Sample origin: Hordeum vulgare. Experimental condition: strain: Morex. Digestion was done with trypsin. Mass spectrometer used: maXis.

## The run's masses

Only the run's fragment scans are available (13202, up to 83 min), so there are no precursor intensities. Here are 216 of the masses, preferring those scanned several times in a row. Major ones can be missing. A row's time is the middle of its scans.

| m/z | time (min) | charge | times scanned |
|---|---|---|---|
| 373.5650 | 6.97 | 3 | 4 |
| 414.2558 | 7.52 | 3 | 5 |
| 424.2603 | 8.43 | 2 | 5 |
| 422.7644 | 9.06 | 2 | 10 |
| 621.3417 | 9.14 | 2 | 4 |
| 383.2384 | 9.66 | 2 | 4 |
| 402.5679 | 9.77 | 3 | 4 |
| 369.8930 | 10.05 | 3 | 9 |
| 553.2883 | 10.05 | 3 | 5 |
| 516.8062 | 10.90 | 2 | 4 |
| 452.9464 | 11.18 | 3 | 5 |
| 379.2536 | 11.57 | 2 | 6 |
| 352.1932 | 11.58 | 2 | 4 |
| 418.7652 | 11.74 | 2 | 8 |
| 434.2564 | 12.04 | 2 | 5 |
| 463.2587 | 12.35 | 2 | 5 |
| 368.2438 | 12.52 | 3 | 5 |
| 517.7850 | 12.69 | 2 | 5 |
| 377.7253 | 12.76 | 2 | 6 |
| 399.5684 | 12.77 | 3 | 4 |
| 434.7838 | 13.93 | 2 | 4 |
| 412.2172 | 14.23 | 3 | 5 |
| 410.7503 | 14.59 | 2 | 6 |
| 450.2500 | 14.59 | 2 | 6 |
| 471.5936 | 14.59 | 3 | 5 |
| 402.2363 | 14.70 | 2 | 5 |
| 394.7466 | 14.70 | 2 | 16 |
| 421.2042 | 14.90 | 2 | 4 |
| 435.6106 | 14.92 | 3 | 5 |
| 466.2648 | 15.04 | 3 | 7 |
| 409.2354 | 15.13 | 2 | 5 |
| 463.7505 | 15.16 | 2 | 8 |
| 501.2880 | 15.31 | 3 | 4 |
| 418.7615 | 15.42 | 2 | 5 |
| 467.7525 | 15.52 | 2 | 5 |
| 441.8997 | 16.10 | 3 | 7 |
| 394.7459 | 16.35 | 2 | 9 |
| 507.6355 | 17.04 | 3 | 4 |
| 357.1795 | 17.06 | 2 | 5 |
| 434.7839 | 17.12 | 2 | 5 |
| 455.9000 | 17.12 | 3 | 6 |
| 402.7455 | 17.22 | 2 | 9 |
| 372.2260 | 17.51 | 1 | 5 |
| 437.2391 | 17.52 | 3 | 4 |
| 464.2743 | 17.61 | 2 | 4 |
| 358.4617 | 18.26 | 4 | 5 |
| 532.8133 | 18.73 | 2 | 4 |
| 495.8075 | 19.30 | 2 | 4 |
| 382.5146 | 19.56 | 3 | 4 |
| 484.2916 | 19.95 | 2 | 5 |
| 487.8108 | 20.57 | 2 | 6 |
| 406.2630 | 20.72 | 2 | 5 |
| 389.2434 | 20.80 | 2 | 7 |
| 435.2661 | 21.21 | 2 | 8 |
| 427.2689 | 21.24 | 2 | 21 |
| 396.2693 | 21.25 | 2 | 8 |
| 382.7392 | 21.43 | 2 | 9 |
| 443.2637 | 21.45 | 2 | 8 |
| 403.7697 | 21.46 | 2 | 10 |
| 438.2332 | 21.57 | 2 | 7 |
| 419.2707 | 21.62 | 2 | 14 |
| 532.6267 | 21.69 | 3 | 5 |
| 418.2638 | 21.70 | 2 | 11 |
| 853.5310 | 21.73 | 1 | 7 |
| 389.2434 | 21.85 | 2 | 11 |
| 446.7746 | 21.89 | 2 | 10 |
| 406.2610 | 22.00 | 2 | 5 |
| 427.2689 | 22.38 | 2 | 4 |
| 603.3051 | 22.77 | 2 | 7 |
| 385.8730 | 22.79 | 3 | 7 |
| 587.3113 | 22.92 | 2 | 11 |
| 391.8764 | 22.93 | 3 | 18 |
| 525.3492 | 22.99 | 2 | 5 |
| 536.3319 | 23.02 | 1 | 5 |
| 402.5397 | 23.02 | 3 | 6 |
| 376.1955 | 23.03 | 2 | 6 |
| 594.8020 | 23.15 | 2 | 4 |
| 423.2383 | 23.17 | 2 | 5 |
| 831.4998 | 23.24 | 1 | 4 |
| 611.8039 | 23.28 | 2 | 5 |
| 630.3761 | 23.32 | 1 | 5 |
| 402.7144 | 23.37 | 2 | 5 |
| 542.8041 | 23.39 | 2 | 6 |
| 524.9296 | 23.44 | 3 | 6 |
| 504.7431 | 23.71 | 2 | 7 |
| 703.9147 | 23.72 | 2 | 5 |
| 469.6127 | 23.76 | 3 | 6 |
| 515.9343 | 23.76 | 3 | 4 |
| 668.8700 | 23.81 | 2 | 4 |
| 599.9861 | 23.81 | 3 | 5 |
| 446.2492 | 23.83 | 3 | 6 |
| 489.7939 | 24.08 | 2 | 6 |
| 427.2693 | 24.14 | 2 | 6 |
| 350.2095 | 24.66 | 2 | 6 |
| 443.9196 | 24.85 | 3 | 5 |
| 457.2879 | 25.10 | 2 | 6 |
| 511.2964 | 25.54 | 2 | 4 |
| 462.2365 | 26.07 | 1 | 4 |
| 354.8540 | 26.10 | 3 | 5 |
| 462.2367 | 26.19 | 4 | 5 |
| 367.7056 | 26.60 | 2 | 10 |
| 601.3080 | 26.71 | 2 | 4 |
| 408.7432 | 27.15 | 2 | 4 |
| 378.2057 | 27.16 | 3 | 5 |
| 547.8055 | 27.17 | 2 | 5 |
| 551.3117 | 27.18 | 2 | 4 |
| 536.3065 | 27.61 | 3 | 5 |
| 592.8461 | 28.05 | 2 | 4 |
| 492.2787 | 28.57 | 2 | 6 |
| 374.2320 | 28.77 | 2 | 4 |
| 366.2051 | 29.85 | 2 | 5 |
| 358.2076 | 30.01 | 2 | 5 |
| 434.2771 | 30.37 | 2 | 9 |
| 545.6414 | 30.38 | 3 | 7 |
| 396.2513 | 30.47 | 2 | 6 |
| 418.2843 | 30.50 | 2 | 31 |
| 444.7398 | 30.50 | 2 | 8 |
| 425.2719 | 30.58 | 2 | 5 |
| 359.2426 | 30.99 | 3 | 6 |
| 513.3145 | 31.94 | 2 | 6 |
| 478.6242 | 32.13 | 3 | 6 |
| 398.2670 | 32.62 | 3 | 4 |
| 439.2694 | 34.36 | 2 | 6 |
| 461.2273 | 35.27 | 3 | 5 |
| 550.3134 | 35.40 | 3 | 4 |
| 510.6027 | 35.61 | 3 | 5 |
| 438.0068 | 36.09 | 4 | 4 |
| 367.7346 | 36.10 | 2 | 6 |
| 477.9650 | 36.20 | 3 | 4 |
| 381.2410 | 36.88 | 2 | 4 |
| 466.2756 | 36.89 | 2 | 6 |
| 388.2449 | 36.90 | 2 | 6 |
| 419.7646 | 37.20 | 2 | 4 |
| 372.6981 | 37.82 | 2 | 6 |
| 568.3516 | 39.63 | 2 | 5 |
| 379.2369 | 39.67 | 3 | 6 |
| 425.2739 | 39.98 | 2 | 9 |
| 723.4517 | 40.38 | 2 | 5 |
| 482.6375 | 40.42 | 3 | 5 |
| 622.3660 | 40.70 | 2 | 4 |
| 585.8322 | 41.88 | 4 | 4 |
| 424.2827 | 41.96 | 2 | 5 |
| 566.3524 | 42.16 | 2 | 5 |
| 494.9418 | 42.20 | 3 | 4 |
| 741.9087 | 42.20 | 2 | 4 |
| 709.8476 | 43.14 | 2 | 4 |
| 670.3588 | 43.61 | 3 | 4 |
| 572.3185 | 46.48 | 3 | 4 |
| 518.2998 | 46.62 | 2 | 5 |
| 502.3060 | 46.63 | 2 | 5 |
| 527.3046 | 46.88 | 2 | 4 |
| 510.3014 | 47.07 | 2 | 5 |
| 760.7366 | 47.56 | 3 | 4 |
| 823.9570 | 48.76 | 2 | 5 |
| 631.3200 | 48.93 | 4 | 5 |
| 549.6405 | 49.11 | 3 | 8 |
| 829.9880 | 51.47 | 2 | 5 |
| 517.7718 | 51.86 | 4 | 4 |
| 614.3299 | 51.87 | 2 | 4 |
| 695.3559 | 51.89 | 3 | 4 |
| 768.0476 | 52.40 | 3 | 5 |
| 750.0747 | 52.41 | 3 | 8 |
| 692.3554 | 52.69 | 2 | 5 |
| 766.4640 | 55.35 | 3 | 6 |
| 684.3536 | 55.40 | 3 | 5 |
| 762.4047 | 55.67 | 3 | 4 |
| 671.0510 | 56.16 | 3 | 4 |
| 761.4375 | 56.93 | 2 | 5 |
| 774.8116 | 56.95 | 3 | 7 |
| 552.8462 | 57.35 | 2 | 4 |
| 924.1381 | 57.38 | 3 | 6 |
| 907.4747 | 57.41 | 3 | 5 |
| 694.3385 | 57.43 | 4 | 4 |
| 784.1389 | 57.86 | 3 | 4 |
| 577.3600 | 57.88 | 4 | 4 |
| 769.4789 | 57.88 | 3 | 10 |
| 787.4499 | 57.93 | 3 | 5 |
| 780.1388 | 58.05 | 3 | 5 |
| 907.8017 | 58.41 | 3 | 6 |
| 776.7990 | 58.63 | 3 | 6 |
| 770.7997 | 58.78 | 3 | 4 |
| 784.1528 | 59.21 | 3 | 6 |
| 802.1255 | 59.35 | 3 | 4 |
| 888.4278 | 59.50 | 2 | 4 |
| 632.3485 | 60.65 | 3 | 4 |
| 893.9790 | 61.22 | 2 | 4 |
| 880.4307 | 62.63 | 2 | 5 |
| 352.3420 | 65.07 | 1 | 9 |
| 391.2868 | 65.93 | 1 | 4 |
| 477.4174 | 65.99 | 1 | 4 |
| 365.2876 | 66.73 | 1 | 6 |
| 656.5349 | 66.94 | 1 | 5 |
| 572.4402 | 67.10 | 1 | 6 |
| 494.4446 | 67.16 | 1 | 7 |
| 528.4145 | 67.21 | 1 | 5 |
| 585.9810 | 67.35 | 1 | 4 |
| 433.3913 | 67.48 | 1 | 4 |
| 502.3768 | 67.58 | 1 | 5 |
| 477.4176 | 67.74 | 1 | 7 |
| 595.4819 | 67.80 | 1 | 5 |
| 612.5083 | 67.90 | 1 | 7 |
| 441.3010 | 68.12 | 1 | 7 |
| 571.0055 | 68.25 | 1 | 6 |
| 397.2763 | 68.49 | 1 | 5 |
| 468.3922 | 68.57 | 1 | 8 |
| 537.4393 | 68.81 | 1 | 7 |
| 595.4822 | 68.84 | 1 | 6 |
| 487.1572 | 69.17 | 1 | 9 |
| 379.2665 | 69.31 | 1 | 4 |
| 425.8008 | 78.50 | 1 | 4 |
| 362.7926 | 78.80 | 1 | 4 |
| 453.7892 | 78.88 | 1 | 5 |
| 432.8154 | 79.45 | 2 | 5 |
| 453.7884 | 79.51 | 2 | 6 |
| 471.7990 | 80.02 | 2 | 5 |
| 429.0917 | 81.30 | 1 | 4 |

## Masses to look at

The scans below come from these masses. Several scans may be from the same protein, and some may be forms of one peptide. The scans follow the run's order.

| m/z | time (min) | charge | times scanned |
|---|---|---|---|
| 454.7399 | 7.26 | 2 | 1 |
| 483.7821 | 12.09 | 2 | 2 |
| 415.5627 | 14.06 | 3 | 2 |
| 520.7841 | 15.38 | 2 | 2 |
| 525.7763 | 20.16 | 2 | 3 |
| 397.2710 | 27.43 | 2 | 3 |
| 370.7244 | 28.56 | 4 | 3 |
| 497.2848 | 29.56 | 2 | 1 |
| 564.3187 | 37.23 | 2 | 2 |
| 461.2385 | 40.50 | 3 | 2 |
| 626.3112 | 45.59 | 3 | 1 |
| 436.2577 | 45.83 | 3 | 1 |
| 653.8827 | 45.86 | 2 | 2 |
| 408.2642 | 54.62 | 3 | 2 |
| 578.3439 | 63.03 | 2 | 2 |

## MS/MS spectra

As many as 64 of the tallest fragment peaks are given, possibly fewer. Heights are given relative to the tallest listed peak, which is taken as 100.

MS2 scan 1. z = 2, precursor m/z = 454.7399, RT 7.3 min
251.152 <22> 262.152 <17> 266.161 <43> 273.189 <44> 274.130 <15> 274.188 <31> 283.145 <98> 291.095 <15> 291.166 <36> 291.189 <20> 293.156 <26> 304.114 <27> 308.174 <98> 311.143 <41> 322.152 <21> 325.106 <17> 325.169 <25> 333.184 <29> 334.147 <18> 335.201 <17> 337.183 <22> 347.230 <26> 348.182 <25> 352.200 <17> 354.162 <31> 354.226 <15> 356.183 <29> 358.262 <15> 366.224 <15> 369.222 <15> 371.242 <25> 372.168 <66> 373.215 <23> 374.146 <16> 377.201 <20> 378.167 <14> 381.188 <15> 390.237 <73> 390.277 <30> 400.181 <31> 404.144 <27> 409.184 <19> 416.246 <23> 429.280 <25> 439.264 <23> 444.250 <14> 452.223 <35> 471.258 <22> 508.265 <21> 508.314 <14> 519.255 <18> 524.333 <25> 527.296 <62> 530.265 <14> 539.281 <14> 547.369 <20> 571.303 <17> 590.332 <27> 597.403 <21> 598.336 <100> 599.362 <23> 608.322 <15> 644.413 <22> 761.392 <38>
Matches:
1. FYAHVGSK - confident
Protein: Dynamin-related protein 1C (LOC123447498, A0A8I6YAH9)
Fragment annotation:
y6	598.336
a2	283.145
int(AHV)	308.174
y4	390.237
int(YAH)	372.168
y5	527.296
b2	311.143
y7	761.392
y3	291.166
y4-NH3	373.215
int(HVGS)	381.188

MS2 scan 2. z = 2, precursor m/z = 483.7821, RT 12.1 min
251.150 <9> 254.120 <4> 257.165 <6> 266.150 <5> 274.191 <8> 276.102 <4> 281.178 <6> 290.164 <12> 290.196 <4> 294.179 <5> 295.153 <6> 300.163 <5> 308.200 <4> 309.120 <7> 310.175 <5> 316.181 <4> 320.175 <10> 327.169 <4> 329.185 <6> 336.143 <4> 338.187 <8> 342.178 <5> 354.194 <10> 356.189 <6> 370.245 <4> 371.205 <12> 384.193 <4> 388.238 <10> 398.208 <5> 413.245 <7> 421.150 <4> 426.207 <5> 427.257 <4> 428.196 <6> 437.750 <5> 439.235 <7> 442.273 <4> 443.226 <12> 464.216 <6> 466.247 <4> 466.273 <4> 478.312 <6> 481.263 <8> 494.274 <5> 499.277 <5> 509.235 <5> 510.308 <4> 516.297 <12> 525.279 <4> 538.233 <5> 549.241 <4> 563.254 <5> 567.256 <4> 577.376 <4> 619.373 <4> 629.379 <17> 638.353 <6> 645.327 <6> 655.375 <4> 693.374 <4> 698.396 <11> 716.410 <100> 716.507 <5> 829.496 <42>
Matches:
1. HLSLQNVR - confident
Protein: Dynamin-related protein 1C (LOC123447498, A0A8I6YAH9)
Fragment annotation:
y6	716.410
y7	829.496
y5	629.379
y4	516.297
int(SLQN)	443.226
b5²⁺	290.164
y3-NH3	371.205
y6-H2O	698.396
b3-H2O	320.175
y3	388.238
b2	251.150
b3	338.187
y2	274.191
int(SLQ)	329.185
y2-NH3	257.165
int(QNV)	342.178
b6	693.374
int(LSLQ)	442.273

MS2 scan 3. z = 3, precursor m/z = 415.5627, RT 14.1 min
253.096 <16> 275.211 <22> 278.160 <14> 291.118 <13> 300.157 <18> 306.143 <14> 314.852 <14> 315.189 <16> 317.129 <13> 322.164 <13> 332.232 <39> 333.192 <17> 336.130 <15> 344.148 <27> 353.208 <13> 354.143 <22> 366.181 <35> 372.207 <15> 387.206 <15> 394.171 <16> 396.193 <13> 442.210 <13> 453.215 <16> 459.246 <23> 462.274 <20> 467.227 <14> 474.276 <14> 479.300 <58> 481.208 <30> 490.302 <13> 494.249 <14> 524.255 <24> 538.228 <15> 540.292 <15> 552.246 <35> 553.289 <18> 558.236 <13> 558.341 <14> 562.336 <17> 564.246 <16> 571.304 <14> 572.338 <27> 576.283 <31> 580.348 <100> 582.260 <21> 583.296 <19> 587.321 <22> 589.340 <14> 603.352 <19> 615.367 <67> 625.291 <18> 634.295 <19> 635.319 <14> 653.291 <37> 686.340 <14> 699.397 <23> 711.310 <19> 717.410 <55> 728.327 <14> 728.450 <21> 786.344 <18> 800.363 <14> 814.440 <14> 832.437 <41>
Matches:
1. LADLDHTFGKK - confident
Protein: Predicted protein (F2D4K2)
Fragment annotation:
y5	580.348
y4	479.300
y6	717.410
y7	832.437
y3	332.232
int(LDH)	366.181
int(DLDH)	481.208
int(DLD)	344.148
y6-H2O	699.397
y2	275.211
int(DHT)	354.143
y4-NH3	462.274
b3	300.157
int(FGK)	333.192
y5-H2O	562.336
int(DHT-H2O)	336.130
int(LDHT)	467.227

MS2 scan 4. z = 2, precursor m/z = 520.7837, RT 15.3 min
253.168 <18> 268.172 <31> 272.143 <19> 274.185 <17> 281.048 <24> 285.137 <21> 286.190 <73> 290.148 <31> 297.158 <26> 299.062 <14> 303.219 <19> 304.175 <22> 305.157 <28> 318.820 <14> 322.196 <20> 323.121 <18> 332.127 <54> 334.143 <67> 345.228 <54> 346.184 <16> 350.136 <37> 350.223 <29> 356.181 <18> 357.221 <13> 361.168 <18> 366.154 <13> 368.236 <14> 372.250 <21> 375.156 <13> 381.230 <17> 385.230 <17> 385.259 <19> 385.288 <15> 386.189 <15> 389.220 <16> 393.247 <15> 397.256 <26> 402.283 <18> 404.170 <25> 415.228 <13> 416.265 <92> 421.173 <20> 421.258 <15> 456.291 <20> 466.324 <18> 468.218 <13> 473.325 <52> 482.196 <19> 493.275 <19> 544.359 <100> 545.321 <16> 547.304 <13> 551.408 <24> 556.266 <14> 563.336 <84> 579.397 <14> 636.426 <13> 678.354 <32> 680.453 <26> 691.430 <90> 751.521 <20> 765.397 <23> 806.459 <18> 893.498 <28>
Matches:
1. FSDFAAVRK - confident
Protein: Dynamin-related protein 1C (LOC123447498, A0A8I6YAH9)
Fragment annotation:
y5	544.359
y6	691.430
y2-NH3	286.190
int(DFA)	334.143
b3-H2O	332.127
y4	473.325
b3	350.136
y8	893.498
int(SDFA)	421.173
y4-NH3	456.291
y2	303.219
y3-NH3	385.259
y3	402.283
y7	806.459
int(FAAV)	389.220

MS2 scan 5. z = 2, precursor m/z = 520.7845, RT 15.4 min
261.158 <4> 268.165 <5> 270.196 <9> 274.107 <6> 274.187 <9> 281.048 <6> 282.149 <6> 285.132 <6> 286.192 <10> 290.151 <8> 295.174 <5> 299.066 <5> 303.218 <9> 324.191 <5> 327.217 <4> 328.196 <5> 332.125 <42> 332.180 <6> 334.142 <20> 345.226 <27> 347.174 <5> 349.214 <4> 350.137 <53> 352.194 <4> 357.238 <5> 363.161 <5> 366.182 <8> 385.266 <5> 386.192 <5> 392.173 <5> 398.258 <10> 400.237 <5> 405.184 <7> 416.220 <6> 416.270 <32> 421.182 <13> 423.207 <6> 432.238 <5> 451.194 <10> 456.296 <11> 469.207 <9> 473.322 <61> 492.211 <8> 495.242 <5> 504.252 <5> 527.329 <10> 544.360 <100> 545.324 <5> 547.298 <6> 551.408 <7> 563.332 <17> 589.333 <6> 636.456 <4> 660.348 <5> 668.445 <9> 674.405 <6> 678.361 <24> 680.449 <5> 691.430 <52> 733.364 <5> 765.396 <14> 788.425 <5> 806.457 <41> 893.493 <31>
Same precursor as scan 4 and at about the same time. The peaks in common include scan 4's b3, y2, y4, y5, y6, y7 and y8.
Matches:
1. FSDFAAVRK - confident
Protein: Dynamin-related protein 1C (LOC123447498, A0A8I6YAH9)
Fragment annotation:
y5	544.360
y4	473.322
b3	350.137
y6	691.430
b3-H2O	332.125
y7	806.457
y8	893.493
int(DFA)	334.142
y4-NH3	456.296
y5-NH3	527.329
y2-NH3	286.192
y2	303.218
int(FAA)	290.151
y6-NH3	674.405
int(AVR)	327.217

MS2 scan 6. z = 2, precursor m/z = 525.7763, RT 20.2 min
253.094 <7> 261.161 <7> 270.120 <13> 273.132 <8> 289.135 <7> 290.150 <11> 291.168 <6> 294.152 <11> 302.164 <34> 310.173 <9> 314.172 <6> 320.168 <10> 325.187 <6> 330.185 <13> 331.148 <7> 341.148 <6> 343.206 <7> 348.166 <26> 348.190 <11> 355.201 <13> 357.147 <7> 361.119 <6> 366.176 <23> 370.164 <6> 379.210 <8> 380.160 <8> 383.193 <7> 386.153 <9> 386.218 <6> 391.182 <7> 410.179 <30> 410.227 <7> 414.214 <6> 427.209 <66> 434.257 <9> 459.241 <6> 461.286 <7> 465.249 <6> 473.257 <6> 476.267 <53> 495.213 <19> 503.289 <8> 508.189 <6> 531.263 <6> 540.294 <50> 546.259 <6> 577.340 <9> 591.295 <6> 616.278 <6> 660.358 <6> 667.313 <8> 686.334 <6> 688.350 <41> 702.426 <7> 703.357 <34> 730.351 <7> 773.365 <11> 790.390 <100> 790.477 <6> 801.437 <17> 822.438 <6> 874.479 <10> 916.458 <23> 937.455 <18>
Matches:
1. LFSYIHDR - confident
Protein: Predicted protein (F2DH27)
Fragment annotation:
y6	790.390
y3	427.209
y4	540.294
y5	703.357
y3-NH3	410.179
y7	937.455
b3-H2O	330.185
y2	290.150
y6-NH3	773.365
b3	348.190
b2	261.161
y5-NH3	686.334
int(YIH)	414.214

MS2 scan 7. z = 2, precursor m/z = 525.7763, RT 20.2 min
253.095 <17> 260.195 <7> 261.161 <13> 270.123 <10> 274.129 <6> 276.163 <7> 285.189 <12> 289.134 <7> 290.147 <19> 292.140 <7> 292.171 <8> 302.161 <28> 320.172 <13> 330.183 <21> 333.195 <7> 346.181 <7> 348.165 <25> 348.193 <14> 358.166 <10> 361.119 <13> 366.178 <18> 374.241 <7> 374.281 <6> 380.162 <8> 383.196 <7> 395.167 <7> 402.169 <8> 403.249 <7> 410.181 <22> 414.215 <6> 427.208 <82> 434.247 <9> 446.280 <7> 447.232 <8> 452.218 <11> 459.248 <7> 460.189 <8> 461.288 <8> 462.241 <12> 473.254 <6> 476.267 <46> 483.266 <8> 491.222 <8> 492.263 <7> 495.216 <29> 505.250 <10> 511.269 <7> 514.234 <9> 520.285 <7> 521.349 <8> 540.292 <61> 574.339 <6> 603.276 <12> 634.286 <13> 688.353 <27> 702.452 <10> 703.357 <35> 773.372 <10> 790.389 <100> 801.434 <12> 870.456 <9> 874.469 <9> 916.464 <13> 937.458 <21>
The same precursor as scan 6 and at about the same time. Shared peaks include that scan's b2, b3, y2, y3, y4, y5, y6 and y7.
Matches:
1. LFSYIHDR - confident
Protein: Predicted protein (F2DH27)
Fragment annotation:
y6	790.389
y3	427.208
y4	540.292
y5	703.357
y3-NH3	410.181
y7	937.458
b3-H2O	330.183
y2	290.147
int(IHD)	366.178
int(HD)	253.095
b3	348.193
b2	261.161
int(YIH)	414.215

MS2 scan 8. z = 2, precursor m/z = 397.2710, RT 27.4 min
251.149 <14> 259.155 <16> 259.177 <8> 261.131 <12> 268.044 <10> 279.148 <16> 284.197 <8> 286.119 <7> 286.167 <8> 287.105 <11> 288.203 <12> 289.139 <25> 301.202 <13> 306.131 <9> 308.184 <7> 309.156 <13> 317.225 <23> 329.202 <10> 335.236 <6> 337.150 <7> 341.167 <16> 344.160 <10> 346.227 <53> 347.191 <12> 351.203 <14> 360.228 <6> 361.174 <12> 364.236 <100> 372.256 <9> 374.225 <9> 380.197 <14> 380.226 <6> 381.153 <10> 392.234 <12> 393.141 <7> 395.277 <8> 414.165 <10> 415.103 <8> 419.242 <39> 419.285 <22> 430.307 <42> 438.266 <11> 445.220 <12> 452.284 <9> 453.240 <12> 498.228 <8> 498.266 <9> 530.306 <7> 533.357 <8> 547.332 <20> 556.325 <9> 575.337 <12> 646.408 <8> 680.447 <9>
Matches:
1. LLHLLGK - doubtful
2. LIHLIGK - doubtful
Protein: NB-ARC domain-containing protein (LOC123397691, A0A8I6XS31), if the peptide is right
Fragment annotation (top candidate):
b3	364.236
b3-H2O	346.227
y4	430.307
y3	317.225
y6	680.447
int(LLG)	284.197

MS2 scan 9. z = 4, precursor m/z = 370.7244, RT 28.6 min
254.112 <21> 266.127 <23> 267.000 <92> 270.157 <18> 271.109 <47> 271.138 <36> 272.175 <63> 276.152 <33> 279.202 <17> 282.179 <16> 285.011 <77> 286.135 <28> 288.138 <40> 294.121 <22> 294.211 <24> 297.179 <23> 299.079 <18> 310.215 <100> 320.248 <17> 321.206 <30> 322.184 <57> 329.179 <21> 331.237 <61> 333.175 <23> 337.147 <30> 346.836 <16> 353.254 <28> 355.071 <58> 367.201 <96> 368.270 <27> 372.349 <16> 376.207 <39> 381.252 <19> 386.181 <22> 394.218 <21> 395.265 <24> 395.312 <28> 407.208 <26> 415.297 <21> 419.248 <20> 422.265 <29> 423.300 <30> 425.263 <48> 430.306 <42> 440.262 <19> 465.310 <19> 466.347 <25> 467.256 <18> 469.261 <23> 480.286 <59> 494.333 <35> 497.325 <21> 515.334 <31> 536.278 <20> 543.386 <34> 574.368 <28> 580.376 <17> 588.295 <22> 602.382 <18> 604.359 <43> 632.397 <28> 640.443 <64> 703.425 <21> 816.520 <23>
Matches: unidentified

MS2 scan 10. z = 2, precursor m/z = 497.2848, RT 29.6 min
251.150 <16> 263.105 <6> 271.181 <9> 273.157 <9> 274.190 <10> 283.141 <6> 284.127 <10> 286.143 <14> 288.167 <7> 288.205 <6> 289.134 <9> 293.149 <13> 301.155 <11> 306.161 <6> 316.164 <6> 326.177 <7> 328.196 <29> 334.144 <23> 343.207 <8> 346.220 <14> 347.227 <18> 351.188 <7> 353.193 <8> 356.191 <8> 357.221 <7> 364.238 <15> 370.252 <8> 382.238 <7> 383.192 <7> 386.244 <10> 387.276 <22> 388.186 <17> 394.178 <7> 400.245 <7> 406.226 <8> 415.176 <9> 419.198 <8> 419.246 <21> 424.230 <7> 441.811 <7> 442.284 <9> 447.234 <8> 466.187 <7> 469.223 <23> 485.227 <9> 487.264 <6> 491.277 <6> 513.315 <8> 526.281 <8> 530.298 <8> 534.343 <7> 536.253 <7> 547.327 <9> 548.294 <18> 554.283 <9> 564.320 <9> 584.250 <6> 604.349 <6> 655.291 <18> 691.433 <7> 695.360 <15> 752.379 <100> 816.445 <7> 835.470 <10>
Matches:
1. LKGFEMIR - confident
Protein: Long-chain-fatty-acid--CoA ligase (F2D0Y6)
Fragment annotation:
y6	752.379
int(GFE)	334.144
y3	419.246
y4	548.294
y5	695.360
y2-NH3	271.181
b5²⁺	288.167
y2	288.205

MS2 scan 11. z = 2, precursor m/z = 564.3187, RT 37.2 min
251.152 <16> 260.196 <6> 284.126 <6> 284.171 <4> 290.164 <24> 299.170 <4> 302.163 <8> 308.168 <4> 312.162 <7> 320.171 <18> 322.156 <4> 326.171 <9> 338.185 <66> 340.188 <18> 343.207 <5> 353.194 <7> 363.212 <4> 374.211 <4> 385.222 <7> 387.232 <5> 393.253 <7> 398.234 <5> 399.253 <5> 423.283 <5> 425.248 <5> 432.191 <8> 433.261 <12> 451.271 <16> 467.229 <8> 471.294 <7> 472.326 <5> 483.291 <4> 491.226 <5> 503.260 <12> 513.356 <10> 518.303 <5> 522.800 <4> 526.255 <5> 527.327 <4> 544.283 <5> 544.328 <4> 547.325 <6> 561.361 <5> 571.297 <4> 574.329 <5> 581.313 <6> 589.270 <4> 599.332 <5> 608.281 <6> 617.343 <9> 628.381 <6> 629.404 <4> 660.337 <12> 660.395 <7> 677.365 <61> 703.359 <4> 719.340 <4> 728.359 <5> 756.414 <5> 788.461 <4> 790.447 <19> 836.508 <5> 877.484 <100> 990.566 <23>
Matches:
1. HLSLPLEYR - confident
Protein: Predicted protein (F2D4K2)
Fragment annotation:
y7	877.484
b3	338.185
y5	677.365
y8	990.566
b7	790.447
int(PLE)	340.188
b3-H2O	320.171
b4	451.271
b2	251.152
b4-H2O	433.261
y5-NH3	660.337
y3	467.229

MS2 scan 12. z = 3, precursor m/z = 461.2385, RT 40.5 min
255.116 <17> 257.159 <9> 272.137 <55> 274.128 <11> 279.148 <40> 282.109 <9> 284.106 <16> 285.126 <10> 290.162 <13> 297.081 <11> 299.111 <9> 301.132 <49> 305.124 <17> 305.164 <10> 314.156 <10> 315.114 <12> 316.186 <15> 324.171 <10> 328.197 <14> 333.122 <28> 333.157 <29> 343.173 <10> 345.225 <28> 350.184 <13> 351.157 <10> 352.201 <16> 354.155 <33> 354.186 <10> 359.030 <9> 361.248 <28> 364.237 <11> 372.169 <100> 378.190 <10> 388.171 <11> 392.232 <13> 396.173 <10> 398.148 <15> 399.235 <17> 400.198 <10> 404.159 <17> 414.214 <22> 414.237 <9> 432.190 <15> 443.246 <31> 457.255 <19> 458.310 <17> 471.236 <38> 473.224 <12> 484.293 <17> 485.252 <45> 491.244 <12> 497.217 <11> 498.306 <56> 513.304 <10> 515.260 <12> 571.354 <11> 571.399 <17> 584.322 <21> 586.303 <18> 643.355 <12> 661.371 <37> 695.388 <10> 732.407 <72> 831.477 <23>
Matches: no reliable match

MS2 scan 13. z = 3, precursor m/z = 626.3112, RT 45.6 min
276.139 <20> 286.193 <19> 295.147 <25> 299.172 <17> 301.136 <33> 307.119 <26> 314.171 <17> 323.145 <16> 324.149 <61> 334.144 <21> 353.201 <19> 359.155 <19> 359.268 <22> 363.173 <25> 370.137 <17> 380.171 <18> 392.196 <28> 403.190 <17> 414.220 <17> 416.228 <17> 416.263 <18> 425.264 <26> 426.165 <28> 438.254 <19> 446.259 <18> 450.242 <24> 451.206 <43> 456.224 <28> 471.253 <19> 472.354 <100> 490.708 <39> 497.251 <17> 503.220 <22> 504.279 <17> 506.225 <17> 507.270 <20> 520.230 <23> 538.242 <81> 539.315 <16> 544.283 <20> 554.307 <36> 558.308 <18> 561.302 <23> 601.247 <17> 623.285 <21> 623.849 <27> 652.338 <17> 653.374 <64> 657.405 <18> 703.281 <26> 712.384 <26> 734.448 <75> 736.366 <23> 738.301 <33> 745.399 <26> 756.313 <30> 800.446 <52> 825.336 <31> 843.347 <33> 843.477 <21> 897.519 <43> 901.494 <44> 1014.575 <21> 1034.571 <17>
Matches:
1. HGAGGASMSSHYFDLLVK - confident
Protein: FACT complex subunit SSRP1 (LOC123427125, A0A287EZS0)
Fragment annotation:
y4	472.354
b7	538.242
y6	734.448
b6	451.206
y7	897.519
b11²⁺	490.708
b9-H2O	738.301
b10	843.347
b10-H2O	825.336
b9	756.313
int(YFD)	426.165
b14²⁺	703.281
b7-H2O	520.230
y9²⁺	561.302
y3	359.268
b5	380.171
y8	1034.571
b4	323.145

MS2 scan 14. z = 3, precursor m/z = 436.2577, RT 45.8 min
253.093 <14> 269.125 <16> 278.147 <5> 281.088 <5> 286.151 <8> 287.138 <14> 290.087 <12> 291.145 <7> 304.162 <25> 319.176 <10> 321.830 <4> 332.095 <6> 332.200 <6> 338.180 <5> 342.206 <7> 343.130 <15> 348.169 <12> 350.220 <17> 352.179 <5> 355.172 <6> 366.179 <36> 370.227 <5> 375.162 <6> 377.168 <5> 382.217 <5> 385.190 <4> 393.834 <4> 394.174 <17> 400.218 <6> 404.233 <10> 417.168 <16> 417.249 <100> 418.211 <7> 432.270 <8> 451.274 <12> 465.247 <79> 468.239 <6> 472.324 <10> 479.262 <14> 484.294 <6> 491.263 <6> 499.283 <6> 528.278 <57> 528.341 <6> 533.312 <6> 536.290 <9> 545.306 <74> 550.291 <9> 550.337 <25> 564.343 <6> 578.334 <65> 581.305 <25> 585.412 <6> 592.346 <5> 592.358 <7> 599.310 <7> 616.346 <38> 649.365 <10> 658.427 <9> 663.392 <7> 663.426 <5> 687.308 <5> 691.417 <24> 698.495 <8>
Matches:
1. VIHDLLAQLER - confident
Protein: Predicted protein (F2D4K2)
Fragment annotation:
y3	417.249
b4	465.247
y4	545.306
b5	578.334
y4-NH3	528.278
y5	616.346
int(IHD)	366.179
a5	550.337
y2	304.162
b6	691.417
b3	350.220
int(HD)	253.093
y2-NH3	287.138
int(IHDL)	479.262
y2-H2O	286.151
int(DLL)	342.206
y5-NH3	599.310
y3-NH3	400.218
a6	663.426

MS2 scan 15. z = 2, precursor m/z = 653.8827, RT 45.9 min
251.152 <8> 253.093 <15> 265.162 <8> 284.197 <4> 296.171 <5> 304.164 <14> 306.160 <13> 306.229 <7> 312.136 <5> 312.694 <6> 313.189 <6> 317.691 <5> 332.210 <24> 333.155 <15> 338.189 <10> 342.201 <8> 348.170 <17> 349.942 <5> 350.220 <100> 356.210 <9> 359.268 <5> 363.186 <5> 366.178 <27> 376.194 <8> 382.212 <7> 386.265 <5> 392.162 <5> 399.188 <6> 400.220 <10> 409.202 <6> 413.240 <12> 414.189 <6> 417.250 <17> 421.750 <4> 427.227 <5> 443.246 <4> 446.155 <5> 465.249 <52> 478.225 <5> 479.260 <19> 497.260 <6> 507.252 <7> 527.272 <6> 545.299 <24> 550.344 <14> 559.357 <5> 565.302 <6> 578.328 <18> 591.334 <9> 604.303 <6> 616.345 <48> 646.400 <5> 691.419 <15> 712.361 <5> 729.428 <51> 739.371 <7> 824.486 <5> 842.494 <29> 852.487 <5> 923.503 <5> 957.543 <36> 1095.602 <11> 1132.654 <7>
The same neutral mass as scan 14, at another charge and at about the same time. Recurring here: that scan's b3, b4, b5, b6, y2, y3, y4 and y5.
Matches:
1. VIHDLLAQLER - confident
Protein: Predicted protein (F2D4K2)
Fragment annotation:
b3	350.220
b4	465.249
y6	729.428
y5	616.345
y8	957.543
y7	842.494
int(IHD)	366.178
b3-H2O	332.210
y4	545.299
int(IHDL)	479.260
b5	578.328
y3	417.250
int(HD)	253.093
b6	691.419
y2	304.164
y7-NH3²⁺	413.240
y3-NH3	400.220
y6-H2O²⁺	356.210
int(IH)	251.152
b10	1132.654
int(LAQ)	313.189
y7-H2O	824.486
y7²⁺	421.750

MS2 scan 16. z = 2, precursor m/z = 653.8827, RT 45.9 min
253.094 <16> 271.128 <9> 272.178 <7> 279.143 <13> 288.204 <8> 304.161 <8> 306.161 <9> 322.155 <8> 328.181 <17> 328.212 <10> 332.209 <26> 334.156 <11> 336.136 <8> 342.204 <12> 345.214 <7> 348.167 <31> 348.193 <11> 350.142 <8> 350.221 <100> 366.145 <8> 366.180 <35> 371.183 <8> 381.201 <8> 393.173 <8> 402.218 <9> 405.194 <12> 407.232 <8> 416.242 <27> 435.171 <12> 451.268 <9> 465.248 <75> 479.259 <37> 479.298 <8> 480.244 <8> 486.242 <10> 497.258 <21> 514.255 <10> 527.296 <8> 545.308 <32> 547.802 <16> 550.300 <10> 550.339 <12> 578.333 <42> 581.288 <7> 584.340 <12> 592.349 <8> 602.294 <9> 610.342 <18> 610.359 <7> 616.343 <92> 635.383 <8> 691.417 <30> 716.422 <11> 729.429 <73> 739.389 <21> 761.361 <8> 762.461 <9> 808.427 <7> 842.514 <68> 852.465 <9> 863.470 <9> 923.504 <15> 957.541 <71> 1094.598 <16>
The same precursor as scan 15 and at about the same time. Recurring here: scan 15's b4, b5, b6, y2, y4, y5, y6 and y8.
Matches:
1. VIHDLLAQLER - confident
Protein: Predicted protein (F2D4K2)
Fragment annotation:
b3	350.221
y5	616.343
b4	465.248
y6	729.429
y8	957.541
y7	842.514
b5	578.333
int(IHD)	366.180
y4	545.308
b6	691.417
b3-H2O	332.209
y9	1094.598
int(HD)	253.094
y9²⁺	547.802
int(DLL)	342.204
a5	550.339
b7	762.461
y2	304.161
y4-H2O	527.296

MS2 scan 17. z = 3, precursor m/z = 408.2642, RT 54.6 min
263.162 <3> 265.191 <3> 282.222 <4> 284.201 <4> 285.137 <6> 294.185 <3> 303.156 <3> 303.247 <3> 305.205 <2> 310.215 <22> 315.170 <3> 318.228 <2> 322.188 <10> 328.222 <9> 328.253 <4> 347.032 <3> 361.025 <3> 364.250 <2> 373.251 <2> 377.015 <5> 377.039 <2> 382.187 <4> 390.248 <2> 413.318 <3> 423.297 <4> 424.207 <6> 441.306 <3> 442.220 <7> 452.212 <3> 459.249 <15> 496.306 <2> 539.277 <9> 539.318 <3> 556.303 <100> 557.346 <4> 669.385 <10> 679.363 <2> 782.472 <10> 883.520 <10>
Matches:
1. ILLTLIPHFR - confident
Protein: Zinc finger ZPR1-type domain-containing protein (LOC123428530, A0A8I6X2P6)
Fragment annotation:
y4	556.303
y3	459.249
y5	669.385
y6	782.472
y2	322.188
y7	883.520
y4-NH3	539.277
y3-NH3	442.220
int(HF)	285.137
b4-H2O	423.297
int(PHF)	382.187
b4	441.306
a4	413.318

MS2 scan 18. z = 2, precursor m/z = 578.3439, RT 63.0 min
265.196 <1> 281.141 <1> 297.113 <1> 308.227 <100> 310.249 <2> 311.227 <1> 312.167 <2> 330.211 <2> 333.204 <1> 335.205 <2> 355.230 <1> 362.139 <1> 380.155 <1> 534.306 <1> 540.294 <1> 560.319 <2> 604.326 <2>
Matches: no confident match

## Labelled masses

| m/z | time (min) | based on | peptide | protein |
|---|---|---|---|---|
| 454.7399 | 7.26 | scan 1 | FYAHVGSK | Dynamin-related protein 1C (A0A8I6YAH9) |
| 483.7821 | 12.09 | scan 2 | HLSLQNVR | Dynamin-related protein 1C (A0A8I6YAH9) |
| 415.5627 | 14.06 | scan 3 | LADLDHTFGKK | Predicted protein (F2D4K2) |
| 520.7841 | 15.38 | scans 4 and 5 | FSDFAAVRK | Dynamin-related protein 1C (A0A8I6YAH9) |
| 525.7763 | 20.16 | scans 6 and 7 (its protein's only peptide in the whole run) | LFSYIHDR | Predicted protein (F2DH27) (rests on one peptide) |
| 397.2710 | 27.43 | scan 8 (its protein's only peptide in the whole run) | LLHLLGK (only a guess) | NB-ARC domain-containing protein (A0A8I6XS31), if the peptide is right (rests on one peptide) |
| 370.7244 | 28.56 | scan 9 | unassigned | - |
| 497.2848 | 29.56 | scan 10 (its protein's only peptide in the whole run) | LKGFEMIR | Long-chain-fatty-acid--CoA ligase (F2D0Y6) (rests on one peptide) |
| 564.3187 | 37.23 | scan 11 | HLSLPLEYR | Predicted protein (F2D4K2) |
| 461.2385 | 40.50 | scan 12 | unassigned | - |
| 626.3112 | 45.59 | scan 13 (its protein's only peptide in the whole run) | HGAGGASMSSHYFDLLVK | FACT complex subunit SSRP1 (A0A287EZS0) (rests on one peptide) |
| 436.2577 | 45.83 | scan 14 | VIHDLLAQLER | Predicted protein (F2D4K2) |
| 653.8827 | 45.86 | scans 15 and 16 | VIHDLLAQLER | Predicted protein (F2D4K2) |
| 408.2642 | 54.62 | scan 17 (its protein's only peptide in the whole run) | ILLTLIPHFR | Zinc finger ZPR1-type domain-containing protein (A0A8I6X2P6) (rests on one peptide) |
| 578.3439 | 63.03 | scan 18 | unassigned | - |

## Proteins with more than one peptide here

- Scans 1, 2, 4 and 5: 3 peptides of Dynamin-related protein 1C (LOC123447498, A0A8I6YAH9). These scans cover residues 98-106, 381-388 and 561-568 of its 610 residues.
- Scans 3, 11, 14, 15 and 16: 3 peptides of Predicted protein (F2D4K2). These scans cover residues 77-87, 205-213 and 322-332 of its 521 residues.